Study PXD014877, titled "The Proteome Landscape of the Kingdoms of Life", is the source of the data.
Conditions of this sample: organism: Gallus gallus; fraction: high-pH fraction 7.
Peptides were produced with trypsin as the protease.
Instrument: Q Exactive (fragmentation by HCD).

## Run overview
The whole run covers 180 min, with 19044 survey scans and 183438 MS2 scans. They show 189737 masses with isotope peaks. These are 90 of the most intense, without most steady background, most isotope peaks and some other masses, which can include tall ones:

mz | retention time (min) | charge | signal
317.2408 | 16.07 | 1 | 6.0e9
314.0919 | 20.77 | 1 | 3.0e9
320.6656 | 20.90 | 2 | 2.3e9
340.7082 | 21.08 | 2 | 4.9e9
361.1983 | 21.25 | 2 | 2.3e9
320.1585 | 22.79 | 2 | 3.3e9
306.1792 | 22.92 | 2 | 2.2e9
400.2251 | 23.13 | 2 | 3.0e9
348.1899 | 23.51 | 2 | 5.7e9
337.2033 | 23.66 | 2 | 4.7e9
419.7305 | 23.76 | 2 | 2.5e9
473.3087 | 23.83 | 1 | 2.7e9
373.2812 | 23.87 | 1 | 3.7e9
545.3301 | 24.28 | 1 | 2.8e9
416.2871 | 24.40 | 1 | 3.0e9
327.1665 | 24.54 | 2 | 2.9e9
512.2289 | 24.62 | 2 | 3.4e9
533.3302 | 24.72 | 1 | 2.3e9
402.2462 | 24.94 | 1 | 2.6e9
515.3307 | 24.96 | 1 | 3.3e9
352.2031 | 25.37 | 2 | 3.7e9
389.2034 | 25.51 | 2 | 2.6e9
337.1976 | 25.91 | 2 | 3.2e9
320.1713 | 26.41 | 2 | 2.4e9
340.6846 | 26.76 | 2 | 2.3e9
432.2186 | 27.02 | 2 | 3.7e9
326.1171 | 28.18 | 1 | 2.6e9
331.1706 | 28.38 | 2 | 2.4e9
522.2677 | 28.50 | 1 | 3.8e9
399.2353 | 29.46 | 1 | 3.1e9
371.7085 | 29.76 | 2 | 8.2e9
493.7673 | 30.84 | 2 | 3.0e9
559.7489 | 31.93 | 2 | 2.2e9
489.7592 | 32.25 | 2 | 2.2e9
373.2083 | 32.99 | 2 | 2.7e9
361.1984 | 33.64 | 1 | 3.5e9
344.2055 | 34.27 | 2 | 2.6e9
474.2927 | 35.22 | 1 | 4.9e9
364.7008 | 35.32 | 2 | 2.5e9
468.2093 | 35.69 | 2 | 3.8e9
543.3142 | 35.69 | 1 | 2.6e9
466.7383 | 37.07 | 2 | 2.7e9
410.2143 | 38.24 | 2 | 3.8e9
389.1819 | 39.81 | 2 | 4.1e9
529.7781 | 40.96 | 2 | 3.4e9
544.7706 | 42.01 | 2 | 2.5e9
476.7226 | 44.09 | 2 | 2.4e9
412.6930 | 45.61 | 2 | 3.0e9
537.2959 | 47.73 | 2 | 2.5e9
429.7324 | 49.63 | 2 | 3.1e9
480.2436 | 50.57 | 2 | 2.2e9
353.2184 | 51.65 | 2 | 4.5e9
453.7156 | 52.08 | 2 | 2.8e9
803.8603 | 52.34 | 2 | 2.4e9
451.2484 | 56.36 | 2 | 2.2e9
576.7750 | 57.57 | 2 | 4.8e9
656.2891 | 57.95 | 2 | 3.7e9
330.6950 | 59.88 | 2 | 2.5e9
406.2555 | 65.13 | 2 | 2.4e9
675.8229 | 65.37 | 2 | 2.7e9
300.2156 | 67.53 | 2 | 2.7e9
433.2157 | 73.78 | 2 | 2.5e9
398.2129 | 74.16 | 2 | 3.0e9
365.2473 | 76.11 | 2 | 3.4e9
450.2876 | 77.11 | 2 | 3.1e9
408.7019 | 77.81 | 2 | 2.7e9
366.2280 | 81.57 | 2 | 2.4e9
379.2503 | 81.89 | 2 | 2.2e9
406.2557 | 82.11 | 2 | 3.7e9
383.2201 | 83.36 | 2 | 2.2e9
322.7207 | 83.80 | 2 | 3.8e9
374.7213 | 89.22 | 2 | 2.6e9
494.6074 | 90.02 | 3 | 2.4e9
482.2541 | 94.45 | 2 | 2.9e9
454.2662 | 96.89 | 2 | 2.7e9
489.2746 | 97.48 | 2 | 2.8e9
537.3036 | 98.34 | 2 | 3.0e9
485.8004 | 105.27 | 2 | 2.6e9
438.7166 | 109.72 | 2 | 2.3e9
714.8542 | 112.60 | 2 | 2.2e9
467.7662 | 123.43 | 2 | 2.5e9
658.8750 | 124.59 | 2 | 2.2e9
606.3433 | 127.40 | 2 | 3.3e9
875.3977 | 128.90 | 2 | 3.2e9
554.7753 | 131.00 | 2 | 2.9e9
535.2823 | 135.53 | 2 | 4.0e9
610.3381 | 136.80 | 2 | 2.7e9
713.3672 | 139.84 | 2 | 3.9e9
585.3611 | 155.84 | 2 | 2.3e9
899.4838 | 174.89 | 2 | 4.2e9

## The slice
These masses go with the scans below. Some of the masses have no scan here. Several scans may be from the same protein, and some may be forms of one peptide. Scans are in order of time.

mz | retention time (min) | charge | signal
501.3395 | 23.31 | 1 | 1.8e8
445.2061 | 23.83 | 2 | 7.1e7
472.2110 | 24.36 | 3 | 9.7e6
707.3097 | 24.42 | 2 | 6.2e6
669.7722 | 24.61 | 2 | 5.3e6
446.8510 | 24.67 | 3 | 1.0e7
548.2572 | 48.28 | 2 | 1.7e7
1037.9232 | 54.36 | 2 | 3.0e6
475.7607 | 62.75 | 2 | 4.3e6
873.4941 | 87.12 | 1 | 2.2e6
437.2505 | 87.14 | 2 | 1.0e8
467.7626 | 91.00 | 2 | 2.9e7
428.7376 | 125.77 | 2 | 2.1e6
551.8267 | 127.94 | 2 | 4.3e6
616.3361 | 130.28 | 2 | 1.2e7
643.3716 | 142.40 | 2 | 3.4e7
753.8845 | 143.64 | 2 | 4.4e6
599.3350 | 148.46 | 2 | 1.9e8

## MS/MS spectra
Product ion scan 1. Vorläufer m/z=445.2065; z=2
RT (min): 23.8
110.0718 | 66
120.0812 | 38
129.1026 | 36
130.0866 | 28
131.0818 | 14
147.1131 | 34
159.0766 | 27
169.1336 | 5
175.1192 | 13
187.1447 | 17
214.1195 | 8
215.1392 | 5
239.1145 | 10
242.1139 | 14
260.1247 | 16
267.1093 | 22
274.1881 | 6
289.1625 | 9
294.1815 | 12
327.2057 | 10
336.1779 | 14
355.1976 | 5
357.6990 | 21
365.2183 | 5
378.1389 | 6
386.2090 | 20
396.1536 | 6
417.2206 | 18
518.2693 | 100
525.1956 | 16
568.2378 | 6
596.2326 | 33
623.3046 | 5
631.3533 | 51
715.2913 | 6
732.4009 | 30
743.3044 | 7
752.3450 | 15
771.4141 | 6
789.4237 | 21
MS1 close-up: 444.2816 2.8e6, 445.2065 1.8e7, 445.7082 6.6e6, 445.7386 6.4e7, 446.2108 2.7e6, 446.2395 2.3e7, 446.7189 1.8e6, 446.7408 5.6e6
What each peak is: 147.1131: y1 +K; 294.1815: y2 +F; 365.2183: y3 +A; 623.3046: y5 +EE; 752.3450: y6 +E; 267.1093: b2 +HE; 396.1536: b3 +E; 525.1956: b4 +E; 596.2326: b5 +A; 743.3044: b6 +F; 129.1026: y1-H2O; 130.0866: y1-NH3; 378.1389: b3-H2O; 239.1145: a2; 568.2378: a5; 110.0718: H immonium; 120.0812: F immonium
Suggested sequence: HEEEAFK (99%)
From: Mitochondrial ribosomal protein S34 (MRPS34, A0A8V0YY68)

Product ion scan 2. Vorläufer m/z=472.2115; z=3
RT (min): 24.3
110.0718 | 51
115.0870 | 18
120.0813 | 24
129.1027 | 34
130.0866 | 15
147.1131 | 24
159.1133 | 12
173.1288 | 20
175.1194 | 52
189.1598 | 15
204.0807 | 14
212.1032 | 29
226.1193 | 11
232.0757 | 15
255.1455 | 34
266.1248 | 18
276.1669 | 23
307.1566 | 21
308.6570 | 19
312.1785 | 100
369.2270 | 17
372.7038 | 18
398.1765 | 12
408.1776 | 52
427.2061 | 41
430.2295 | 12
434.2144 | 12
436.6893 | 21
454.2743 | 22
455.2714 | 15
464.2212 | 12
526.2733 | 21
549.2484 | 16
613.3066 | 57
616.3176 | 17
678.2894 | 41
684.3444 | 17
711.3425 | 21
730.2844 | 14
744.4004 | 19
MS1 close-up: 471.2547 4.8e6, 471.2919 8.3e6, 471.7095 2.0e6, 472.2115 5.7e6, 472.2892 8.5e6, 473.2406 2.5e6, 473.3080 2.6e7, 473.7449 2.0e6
What each peak is: 175.1194: y1 +R; 312.1785: y2 +H; 427.2061: y3 +D; 526.2733: y4 +V; 613.3066: y5 +S; 307.1566: y5++; 684.3444: y6 +A; 464.2212: y9++ +GDA; 212.1032: b2 +NP; 730.2844: b7; 226.1193: internal PQ; 110.0718: H immonium
Suggested sequence: NPQM[Oxidation]GDAASVDHR isolated at M+1 (99%)
From: Formin binding protein 1 (FNBP1, A0A8V1A961)

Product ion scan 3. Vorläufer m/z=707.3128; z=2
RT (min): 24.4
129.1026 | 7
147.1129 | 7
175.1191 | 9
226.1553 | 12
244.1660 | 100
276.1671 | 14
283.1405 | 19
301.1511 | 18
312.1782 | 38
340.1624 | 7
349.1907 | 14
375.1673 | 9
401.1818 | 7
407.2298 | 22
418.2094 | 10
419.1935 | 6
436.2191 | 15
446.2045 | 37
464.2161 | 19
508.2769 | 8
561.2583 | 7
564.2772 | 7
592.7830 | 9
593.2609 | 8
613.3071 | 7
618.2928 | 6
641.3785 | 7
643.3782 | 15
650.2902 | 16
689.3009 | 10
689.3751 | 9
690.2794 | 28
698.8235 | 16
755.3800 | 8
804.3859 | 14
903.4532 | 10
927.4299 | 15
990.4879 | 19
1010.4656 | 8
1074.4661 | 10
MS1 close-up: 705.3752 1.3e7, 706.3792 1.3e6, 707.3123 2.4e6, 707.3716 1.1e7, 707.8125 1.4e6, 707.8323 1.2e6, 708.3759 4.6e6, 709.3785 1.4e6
What each peak is: 175.1191: y1 +R; 312.1782: y2 +H; 613.3071: y5 +SVD; 755.3800: y7 +AA; 927.4299: y9 +GD; 464.2161: y9++; 1074.4661: y10 +M[Oxidation]; 650.2902: y12++ +PQ; 340.1624: b3 +NPQ; 1010.4656: y10-CH4SO; 618.2928: y12-CH4SO++
Suggested sequence: NPQM[Oxidation]GDAASVDHR (99%)
From: Formin binding protein 1 (FNBP1, A0A8V1A961)

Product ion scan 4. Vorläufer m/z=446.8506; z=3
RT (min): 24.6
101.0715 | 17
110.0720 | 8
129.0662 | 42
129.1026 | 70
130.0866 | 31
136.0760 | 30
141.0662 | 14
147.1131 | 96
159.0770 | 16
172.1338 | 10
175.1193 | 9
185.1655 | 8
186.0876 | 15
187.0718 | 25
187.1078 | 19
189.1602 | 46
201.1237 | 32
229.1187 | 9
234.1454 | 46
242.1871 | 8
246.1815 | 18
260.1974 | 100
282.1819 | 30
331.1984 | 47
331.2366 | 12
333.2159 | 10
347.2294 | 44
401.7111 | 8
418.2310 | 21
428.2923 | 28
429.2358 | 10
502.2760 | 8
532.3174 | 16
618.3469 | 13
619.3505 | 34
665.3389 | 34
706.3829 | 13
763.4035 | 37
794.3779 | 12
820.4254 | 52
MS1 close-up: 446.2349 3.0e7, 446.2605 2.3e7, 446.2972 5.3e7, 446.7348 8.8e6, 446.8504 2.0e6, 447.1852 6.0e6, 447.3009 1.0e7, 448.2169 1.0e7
What each peak is: 175.1193: y1 +R; 187.0718: b2 +AD; 159.0770: a2; 110.0720: H immonium; 136.0760: Y immonium
Suggested sequence: ADYTAEGM[Oxidation]DHGR (60%); alternatively anything else (40%)
From: Mitochondrial ribosomal protein S34 (MRPS34, A0A8V0YY68), if the peptide is right

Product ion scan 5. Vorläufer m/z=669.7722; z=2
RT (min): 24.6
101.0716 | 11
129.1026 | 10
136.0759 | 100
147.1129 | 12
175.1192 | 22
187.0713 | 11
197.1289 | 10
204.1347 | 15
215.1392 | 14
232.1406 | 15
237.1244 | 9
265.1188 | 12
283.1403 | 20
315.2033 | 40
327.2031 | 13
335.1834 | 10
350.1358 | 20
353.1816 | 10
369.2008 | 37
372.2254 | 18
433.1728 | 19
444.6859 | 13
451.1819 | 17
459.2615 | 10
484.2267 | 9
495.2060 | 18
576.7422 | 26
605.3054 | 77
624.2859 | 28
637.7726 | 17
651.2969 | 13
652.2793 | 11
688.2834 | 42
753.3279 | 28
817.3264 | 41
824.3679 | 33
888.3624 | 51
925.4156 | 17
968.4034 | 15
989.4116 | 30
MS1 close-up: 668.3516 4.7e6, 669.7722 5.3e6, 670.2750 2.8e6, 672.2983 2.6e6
What each peak is: 175.1192: y1 +R; 232.1406: y2 +G; 369.2008: y3 +H; 484.2267: y4 +D; 688.2834: y6 +GM[Oxidation]; 817.3264: y7 +E; 888.3624: y8 +A; 444.6859: y8++; 989.4116: y9 +T; 495.2060: y9++; 576.7422: y10++ +Y; 187.0713: b2 +AD; 350.1358: b3 +Y; 451.1819: b4 +T; 624.2859: y6-CH4SO; 753.3279: y7-CH4SO; 824.3679: y8-CH4SO; 925.4156: y9-CH4SO; 433.1728: b4-H2O; 637.7726: parent-CH4SO++; 237.1244: internal YT-CO; 265.1188: internal YT; 136.0759: Y immonium
Suggested sequence: ADYTAEGM[Oxidation]DHGR (99%)
From: Mitochondrial ribosomal protein S34 (MRPS34, A0A8V0YY68)

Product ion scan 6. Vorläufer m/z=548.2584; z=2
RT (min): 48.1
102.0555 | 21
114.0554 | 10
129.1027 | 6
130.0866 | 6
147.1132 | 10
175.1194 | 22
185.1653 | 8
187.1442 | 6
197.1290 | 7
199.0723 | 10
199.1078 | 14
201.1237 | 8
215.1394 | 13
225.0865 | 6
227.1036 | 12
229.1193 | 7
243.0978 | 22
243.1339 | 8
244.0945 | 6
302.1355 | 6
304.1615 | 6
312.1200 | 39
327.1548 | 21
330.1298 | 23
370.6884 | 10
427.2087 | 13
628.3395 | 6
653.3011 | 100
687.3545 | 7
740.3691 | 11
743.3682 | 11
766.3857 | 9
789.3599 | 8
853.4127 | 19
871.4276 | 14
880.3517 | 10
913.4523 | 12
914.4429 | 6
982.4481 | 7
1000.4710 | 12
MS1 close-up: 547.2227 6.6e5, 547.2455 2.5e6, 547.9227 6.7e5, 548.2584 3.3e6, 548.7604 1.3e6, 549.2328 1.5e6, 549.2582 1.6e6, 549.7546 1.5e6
What each peak is: 175.1194: y1 +R; 427.2087: y3 +HD; 653.3011: y5 +PE; 327.1548: y5++; 766.3857: y6 +L; 853.4127: y7 +S; 114.0554: b1 +[Acetyl]-A; 243.0978: b2 +E; 330.1298: b3 +S; 225.0865: b2-H2O; 312.1200: b3-H2O; 302.1355: a3; 199.1078: internal PE-CO; 201.1237: internal SL; 227.1036: internal PE; 102.0555: E immonium
Suggested sequence: [Acetyl]-AESLPEHDR (99%)
From: Exocyst complex component (EXOC6, A0A8V0ZB06)

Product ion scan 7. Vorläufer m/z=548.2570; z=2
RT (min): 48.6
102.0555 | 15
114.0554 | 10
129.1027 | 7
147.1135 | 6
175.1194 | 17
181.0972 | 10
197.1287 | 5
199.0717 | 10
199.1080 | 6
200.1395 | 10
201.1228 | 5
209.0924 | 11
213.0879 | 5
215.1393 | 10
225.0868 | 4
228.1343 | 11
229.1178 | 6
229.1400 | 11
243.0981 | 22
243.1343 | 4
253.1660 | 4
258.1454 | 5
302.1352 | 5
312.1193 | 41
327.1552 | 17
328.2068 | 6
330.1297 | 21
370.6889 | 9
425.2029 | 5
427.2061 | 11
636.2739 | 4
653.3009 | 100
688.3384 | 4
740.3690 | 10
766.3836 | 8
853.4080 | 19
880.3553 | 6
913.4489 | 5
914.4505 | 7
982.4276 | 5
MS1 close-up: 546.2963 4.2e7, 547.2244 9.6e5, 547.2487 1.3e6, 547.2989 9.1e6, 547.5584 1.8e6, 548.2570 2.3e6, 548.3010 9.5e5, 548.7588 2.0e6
The same precursor as scan 6. Recurring here: scan 6's b2, b3, y1, y3, y5, y5++, y6 and y7.
What each peak is: 175.1194: y1 +R; 427.2061: y3 +HD; 653.3009: y5 +PE; 327.1552: y5++; 766.3836: y6 +L; 853.4080: y7 +S; 114.0554: b1 +[Acetyl]-A; 243.0981: b2 +E; 330.1297: b3 +S; 636.2739: y5-NH3; 225.0868: b2-H2O; 312.1193: b3-H2O; 425.2029: b4-H2O; 302.1352: a3; 201.1228: internal SL; 102.0555: E immonium
Suggested sequence: [Acetyl]-AESLPEHDR (99%)
From: Exocyst complex component (EXOC6, A0A8V0ZB06)

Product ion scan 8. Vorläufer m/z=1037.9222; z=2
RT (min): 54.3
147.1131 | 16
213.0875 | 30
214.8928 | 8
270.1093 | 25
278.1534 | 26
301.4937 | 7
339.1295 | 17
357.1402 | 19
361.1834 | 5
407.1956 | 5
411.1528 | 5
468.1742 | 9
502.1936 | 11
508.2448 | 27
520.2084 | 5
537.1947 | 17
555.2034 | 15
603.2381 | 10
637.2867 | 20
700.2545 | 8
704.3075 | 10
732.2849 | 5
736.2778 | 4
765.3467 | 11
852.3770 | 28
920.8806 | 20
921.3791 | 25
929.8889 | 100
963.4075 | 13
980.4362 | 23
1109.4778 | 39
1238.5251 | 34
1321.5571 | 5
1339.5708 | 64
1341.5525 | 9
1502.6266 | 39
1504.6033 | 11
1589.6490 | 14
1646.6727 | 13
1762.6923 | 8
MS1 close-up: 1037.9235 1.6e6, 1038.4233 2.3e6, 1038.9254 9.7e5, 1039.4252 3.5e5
What each peak is: 147.1131: y1 +K; 278.1534: y2 +M; 407.1956: y3 +E; 508.2448: y4 +T; 637.2867: y5 +E; 765.3467: y6 +Q; 852.3770: y7 +S; 980.4362: y8 +Q; 1109.4778: y9 +E; 1238.5251: y10 +E; 1339.5708: y11 +T; 1502.6266: y12 +Y; 1646.6727: y14 +GS; 929.8889: y16++ +PD; 736.2778: b7; 963.4075: y8-NH3; 1321.5571: y11-H2O; 920.8806: y16-H2O++; 921.3791: y16-NH3++; 411.1528: b4-H2O; 468.1742: b5-H2O; 555.2034: b6-H2O; 213.0875: internal PD; 270.1093: internal PDG; 357.1402: internal SPDG
Suggested sequence: ESPDGSYTEEQSQETEMK (99%)
From: Formin binding protein 1 (FNBP1, A0A8V1A961)

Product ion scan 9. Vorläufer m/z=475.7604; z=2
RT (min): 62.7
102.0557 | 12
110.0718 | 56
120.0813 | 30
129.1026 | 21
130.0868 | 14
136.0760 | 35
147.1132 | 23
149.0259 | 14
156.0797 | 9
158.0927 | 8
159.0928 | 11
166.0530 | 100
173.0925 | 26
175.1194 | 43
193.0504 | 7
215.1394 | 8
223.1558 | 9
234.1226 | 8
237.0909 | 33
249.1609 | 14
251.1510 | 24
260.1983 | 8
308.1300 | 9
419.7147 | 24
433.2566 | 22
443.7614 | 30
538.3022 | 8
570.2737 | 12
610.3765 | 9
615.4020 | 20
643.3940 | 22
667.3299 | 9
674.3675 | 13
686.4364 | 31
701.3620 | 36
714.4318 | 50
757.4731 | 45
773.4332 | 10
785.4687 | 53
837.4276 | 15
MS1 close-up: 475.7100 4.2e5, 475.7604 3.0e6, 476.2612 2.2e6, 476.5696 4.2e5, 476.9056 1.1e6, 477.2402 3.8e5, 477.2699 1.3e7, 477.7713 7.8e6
What each peak is: 166.0530: y1 +M[Oxidation]; 237.0909: y2 +A; 308.1300: y3 +A; 674.3675: y6 +RPI; 837.4276: y7 +Y; 433.2566: b3 +LYR; 643.3940: b5 +PI; 714.4318: b6 +A; 785.4687: b7 +A; 102.0557: y1-CH4SO; 173.0925: y2-CH4SO; 773.4332: y7-CH4SO; 249.1609: a2; 615.4020: a5; 686.4364: a6; 757.4731: a7; 443.7614: parent-CH4SO++; 136.0760: Y immonium
Suggested sequence: LYRPIAAM[Oxidation] (99%)
From: Mitochondrial ribosomal protein S34 (MRPS34, A0A8V0YY68)

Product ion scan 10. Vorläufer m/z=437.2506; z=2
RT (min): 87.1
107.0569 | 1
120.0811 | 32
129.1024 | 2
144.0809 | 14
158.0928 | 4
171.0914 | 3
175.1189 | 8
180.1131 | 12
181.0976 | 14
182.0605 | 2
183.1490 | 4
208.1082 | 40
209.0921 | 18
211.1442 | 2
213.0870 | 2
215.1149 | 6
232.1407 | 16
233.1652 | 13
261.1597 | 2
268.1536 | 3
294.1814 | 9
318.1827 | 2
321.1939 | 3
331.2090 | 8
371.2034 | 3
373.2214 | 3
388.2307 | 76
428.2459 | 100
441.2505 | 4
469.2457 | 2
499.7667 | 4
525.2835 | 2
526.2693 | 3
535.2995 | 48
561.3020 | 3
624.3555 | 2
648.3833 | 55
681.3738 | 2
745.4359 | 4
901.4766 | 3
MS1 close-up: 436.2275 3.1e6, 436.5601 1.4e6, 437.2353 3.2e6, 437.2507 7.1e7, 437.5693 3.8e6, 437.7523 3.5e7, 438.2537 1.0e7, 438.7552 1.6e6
What each peak is: 175.1189: y1 +R; 232.1407: y2 +G; 331.2090: y3 +V; 388.2307: y4 +G; 535.2995: y5 +F; 268.1536: y5++; 648.3833: y6 +L; 745.4359: y7 +P; 373.2214: y7++; 158.0928: y1-NH3; 215.1149: y2-NH3; 371.2034: y4-NH3; 208.1082: b2-H2O; 209.0921: b2-NH3; 321.1939: b3-H2O; 469.2457: b4-NH3; 525.2835: b5-H2O; 526.2693: b5-NH3; 624.3555: b6-H2O; 681.3738: b7-H2O; 428.2459: parent-H2O++; 183.1490: internal PL-CO; 211.1442: internal PL; 233.1652: internal LF-CO; 261.1597: internal LF; 318.1827: internal LFG; 120.0811: F immonium
Suggested sequence: QPLFGVGR (99%)
From: Mitochondrial ribosomal protein S34 (MRPS34, A0A8V0YY68)

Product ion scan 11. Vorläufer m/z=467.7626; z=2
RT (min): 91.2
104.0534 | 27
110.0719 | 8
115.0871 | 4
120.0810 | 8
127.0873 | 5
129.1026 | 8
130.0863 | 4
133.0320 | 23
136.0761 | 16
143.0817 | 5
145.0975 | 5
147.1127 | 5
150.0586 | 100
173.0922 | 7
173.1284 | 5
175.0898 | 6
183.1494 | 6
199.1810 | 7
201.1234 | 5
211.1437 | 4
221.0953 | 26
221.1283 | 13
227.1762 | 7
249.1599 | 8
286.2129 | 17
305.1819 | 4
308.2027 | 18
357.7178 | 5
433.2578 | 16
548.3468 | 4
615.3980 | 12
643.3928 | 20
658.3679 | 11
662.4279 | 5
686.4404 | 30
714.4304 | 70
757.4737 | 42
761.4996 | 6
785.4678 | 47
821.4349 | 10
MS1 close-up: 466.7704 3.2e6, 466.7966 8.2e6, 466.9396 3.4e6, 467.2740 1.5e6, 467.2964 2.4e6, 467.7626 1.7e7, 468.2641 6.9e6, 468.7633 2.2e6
Against scan 9, the neutral mass is about 16.00 Da lighter. The peaks in common include that scan's b3, b5, b6 and b7. Shifted by that mass: that scan's y1 to 150.0586, y2 to 221.0953, y6 to 658.3679, y7 to 821.4349.
What each peak is: 150.0586: y1 +M; 221.0953: y2 +A; 658.3679: y6; 821.4349: y7 +Y; 433.2578: b3 +LYR; 643.3928: b5 +PI; 714.4304: b6 +A; 357.7178: b6++; 785.4678: b7 +A; 249.1599: a2; 615.3980: a5; 686.4404: a6; 757.4737: a7; 115.0871: internal AA-CO; 143.0817: internal AA; 183.1494: internal PI-CO; 211.1437: internal PI; 104.0534: M immonium; 136.0761: Y immonium
Suggested sequence: LYRPIAAM (99%)
From: Mitochondrial ribosomal protein S34 (MRPS34, A0A8V0YY68)

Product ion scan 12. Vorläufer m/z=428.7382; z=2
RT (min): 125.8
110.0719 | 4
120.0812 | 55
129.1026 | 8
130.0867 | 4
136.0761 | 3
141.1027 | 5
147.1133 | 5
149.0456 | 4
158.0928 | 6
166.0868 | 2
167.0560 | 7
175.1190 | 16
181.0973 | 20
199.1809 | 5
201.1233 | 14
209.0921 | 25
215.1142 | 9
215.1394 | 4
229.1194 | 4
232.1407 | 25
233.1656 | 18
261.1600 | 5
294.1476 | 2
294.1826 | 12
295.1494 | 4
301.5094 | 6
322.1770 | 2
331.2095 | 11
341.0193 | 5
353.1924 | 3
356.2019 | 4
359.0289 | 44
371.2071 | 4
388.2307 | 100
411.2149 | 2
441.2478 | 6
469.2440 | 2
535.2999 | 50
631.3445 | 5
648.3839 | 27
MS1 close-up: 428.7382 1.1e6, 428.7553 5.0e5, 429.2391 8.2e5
Compared with scan 10, this peptide measures about 17.02 Da lighter. The peaks in common include scan 10's y1, y2, y3, y4, y5 and y6.
What each peak is: 175.1190: y1 +R; 232.1407: y2 +G; 331.2095: y3 +V; 388.2307: y4 +G; 535.2999: y5 +F; 648.3839: y6 +L; 209.0921: b2 +[Gln->pyro-Glu]-QP; 322.1770: b3 +L; 469.2440: b4 +F; 158.0928: y1-NH3; 215.1142: y2-NH3; 371.2071: y4-NH3; 181.0973: a2; 294.1826: a3; 441.2478: a4; 233.1656: internal LF-CO; 261.1600: internal LF; 120.0812: F immonium
Suggested sequence: [Gln->pyro-Glu]-QPLFGVGR (99%)
From: Mitochondrial ribosomal protein S34 (MRPS34, A0A8V0YY68)

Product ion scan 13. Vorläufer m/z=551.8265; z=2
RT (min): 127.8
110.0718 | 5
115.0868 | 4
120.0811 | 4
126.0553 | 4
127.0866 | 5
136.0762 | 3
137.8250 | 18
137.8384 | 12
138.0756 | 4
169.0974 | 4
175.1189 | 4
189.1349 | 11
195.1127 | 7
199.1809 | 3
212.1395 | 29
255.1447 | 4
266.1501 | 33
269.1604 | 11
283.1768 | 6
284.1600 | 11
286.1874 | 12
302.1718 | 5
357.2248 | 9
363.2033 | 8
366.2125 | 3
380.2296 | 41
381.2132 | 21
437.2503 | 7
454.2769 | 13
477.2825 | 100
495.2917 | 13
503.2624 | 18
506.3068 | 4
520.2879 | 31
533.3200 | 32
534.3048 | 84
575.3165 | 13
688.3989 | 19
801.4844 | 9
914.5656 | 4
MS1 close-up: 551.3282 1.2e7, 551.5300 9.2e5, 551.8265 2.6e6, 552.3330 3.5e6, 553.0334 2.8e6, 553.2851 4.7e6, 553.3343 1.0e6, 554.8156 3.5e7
What each peak is: 175.1189: y1 +R; 575.3165: y5; 688.3989: y6 +I; 801.4844: y7 +I; 914.5656: y8 +L; 302.1718: b3 +TSL; 284.1600: b3-H2O
Suggested sequence: TSLIIGELTR (90%)
From: Formin binding protein 1 (FNBP1, A0A8V1A961)

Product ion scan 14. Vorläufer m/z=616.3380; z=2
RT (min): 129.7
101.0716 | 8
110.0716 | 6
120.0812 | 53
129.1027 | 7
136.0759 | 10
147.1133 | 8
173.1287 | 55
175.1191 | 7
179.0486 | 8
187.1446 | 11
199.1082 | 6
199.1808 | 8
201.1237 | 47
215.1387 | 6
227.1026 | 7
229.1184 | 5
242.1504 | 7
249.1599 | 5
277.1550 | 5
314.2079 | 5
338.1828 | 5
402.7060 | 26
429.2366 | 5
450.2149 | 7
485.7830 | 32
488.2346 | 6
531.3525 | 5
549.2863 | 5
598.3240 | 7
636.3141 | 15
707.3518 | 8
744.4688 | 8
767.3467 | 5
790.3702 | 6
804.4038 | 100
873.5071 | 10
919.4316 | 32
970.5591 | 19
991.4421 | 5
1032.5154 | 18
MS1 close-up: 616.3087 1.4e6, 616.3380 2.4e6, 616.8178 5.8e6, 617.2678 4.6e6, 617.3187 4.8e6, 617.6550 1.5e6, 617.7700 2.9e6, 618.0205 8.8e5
What each peak is: 147.1133: y1 +K; 531.3525: y5; 744.4688: y7 +NV; 873.5071: y8 +E; 970.5591: y9 +P; 485.7830: y9++; 129.1027: y1-H2O; 314.2079: internal ISL; 120.0812: F immonium
Suggested sequence: GGFPENVAISLK (90%)
From: Interferon stimulated exonuclease 20kDa-like 2 (ISG20L2, A0A3Q2UDN4)

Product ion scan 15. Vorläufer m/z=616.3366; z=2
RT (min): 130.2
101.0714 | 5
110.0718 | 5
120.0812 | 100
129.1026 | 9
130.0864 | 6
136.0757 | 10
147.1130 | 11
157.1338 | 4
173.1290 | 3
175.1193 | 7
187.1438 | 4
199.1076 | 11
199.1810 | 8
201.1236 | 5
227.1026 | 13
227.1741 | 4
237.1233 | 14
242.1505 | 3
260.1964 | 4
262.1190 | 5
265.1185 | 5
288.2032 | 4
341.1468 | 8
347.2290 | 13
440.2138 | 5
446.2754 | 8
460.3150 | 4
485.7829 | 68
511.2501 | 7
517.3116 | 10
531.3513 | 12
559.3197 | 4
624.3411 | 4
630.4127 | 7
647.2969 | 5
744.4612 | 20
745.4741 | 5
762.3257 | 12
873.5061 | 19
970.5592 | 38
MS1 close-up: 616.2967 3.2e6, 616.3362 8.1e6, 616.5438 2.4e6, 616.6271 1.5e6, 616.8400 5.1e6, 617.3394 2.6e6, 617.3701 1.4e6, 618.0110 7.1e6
Same precursor as scan 14. Recurring here: scan 14's y1, y5, y7, y8, y9 and y9++.
What each peak is: 147.1130: y1 +K; 260.1964: y2 +L; 347.2290: y3 +S; 460.3150: y4 +I; 531.3513: y5 +A; 744.4612: y7 +NV; 873.5061: y8 +E; 970.5592: y9 +P; 485.7829: y9++; 559.3197: y10++ +F; 262.1190: b3 +GGF; 129.1026: y1-H2O; 130.0864: y1-NH3; 173.1290: internal IS-CO; 199.1076: internal PE-CO; 201.1236: internal IS; 227.1026: internal PE; 341.1468: internal PEN; 440.2138: internal PENV; 511.2501: internal PENVA; 120.0812: F immonium
Suggested sequence: GGFPENVAISLK (99%)
From: Interferon stimulated exonuclease 20kDa-like 2 (ISG20L2, A0A3Q2UDN4)

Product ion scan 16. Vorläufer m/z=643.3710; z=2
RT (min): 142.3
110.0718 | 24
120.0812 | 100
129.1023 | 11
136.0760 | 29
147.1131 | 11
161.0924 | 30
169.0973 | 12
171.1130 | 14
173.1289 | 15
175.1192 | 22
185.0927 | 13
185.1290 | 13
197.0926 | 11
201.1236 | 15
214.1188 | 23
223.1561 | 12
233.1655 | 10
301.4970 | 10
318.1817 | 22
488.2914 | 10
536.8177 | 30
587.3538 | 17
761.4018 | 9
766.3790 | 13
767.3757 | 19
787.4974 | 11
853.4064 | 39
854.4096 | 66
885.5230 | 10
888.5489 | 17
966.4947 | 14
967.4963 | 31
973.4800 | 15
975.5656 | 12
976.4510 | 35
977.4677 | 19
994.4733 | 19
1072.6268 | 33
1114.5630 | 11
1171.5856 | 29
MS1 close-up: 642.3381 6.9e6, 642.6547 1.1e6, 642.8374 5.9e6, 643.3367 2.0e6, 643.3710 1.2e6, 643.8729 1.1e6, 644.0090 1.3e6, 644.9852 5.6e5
What each peak is: 147.1131: y1 +K; 787.4974: y7; 888.5489: y8 +T; 975.5656: y9 +S; 488.2914: y9++; 1072.6268: y10 +P; 536.8177: y10++; 214.1188: b2 +VN; 129.1023: y1-H2O; 197.0926: b2-NH3
Suggested sequence: VNPSTALTLLEK (90%)
From: Exocyst complex component (EXOC6, A0A8V0ZB06)

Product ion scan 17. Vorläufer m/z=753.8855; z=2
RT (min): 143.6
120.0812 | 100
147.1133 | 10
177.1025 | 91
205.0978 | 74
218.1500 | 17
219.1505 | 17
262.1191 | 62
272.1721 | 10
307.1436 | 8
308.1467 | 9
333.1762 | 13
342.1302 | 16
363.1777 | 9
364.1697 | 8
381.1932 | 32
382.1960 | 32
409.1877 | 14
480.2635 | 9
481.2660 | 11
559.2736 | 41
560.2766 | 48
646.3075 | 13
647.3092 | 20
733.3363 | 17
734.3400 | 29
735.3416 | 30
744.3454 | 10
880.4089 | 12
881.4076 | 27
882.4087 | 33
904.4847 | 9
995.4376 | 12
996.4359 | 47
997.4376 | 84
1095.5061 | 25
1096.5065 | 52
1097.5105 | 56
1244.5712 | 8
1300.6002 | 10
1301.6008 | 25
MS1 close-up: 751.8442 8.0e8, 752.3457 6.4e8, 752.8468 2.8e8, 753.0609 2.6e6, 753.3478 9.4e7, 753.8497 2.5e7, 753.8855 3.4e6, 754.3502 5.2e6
What each peak is: 272.1721: y2 +PR; 904.4847: y7; 205.0978: a2
Suggested sequence: TMEQLENLYLPR (60%); alternatively anything else (40%)
From: Exocyst complex component (EXOC6, A0A8V0ZB06), if the peptide is right

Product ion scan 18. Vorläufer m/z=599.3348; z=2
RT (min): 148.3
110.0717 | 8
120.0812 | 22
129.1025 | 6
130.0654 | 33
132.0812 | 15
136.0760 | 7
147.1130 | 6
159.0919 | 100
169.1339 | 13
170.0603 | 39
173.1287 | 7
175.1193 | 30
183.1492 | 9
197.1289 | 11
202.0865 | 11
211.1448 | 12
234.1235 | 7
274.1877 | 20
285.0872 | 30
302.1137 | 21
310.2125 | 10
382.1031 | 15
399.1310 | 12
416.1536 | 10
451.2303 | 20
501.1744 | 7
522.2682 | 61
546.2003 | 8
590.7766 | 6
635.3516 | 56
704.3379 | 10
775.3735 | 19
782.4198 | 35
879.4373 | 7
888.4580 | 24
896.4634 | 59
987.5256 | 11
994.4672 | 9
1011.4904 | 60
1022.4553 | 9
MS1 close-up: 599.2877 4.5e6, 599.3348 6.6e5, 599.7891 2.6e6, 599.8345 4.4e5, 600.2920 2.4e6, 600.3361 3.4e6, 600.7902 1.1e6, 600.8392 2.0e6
What each peak is: 175.1193: y1 +R; 274.1877: y2 +V; 704.3379: y5 +WED; 775.3735: y6 +A; 888.4580: y7 +L; 987.5256: y8 +V; 211.1448: b2 +LP; 310.2125: b3 +V; 183.1492: a2; 159.0919: W immonium
Suggested sequence: LPVLAWEDVR (99%)
From: Mitochondrial ribosomal protein S34 (MRPS34, A0A8V0YY68)

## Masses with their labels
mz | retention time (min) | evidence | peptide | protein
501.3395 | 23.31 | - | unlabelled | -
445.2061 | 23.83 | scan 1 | HEEEAFK | MRPS34
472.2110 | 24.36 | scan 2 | NPQM[Oxidation]GDAASVDHR isolated at M+1 | FNBP1
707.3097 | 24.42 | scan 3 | NPQM[Oxidation]GDAASVDHR | FNBP1
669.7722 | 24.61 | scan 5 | ADYTAEGM[Oxidation]DHGR | MRPS34
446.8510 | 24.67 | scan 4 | ADYTAEGM[Oxidation]DHGR (uncertain) | MRPS34, if the peptide is right
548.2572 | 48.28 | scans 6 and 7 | [Acetyl]-AESLPEHDR | EXOC6
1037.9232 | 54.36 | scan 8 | ESPDGSYTEEQSQETEMK | FNBP1
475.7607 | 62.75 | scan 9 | LYRPIAAM[Oxidation] | MRPS34
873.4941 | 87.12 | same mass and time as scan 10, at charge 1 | QPLFGVGR | MRPS34
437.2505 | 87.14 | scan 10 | QPLFGVGR | MRPS34
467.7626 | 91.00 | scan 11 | LYRPIAAM | MRPS34
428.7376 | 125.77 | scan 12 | [Gln->pyro-Glu]-QPLFGVGR | MRPS34
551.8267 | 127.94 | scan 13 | TSLIIGELTR | FNBP1
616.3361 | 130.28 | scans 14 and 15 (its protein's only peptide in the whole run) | GGFPENVAISLK | ISG20L2 (rests on one peptide)
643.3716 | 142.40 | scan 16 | VNPSTALTLLEK | EXOC6
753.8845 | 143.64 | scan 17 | TMEQLENLYLPR (uncertain) | EXOC6, if the peptide is right
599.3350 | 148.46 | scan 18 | LPVLAWEDVR | MRPS34

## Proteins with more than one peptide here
- Scans 1, 5, 9, 10, 11, 12 and 18: 5 peptides of Mitochondrial ribosomal protein S34 (MRPS34, A0A8V0YY68). These scans cover residues 6-13, 49-58, 70-77, 101-112 and 144-150 of its 294 residues. Scan 4 may belong here too.
- Scans 2, 3, 8 and 13: 3 peptides of Formin binding protein 1 (FNBP1, A0A8V1A961). These scans cover residues 95-104, 476-488 and 547-564 of its 648 residues.
- Scans 6, 7 and 16: 2 peptides of Exocyst complex component (EXOC6, A0A8V0ZB06). These scans cover residues 2-10 and 672-683 of its 730 residues. Scan 17 may belong here too.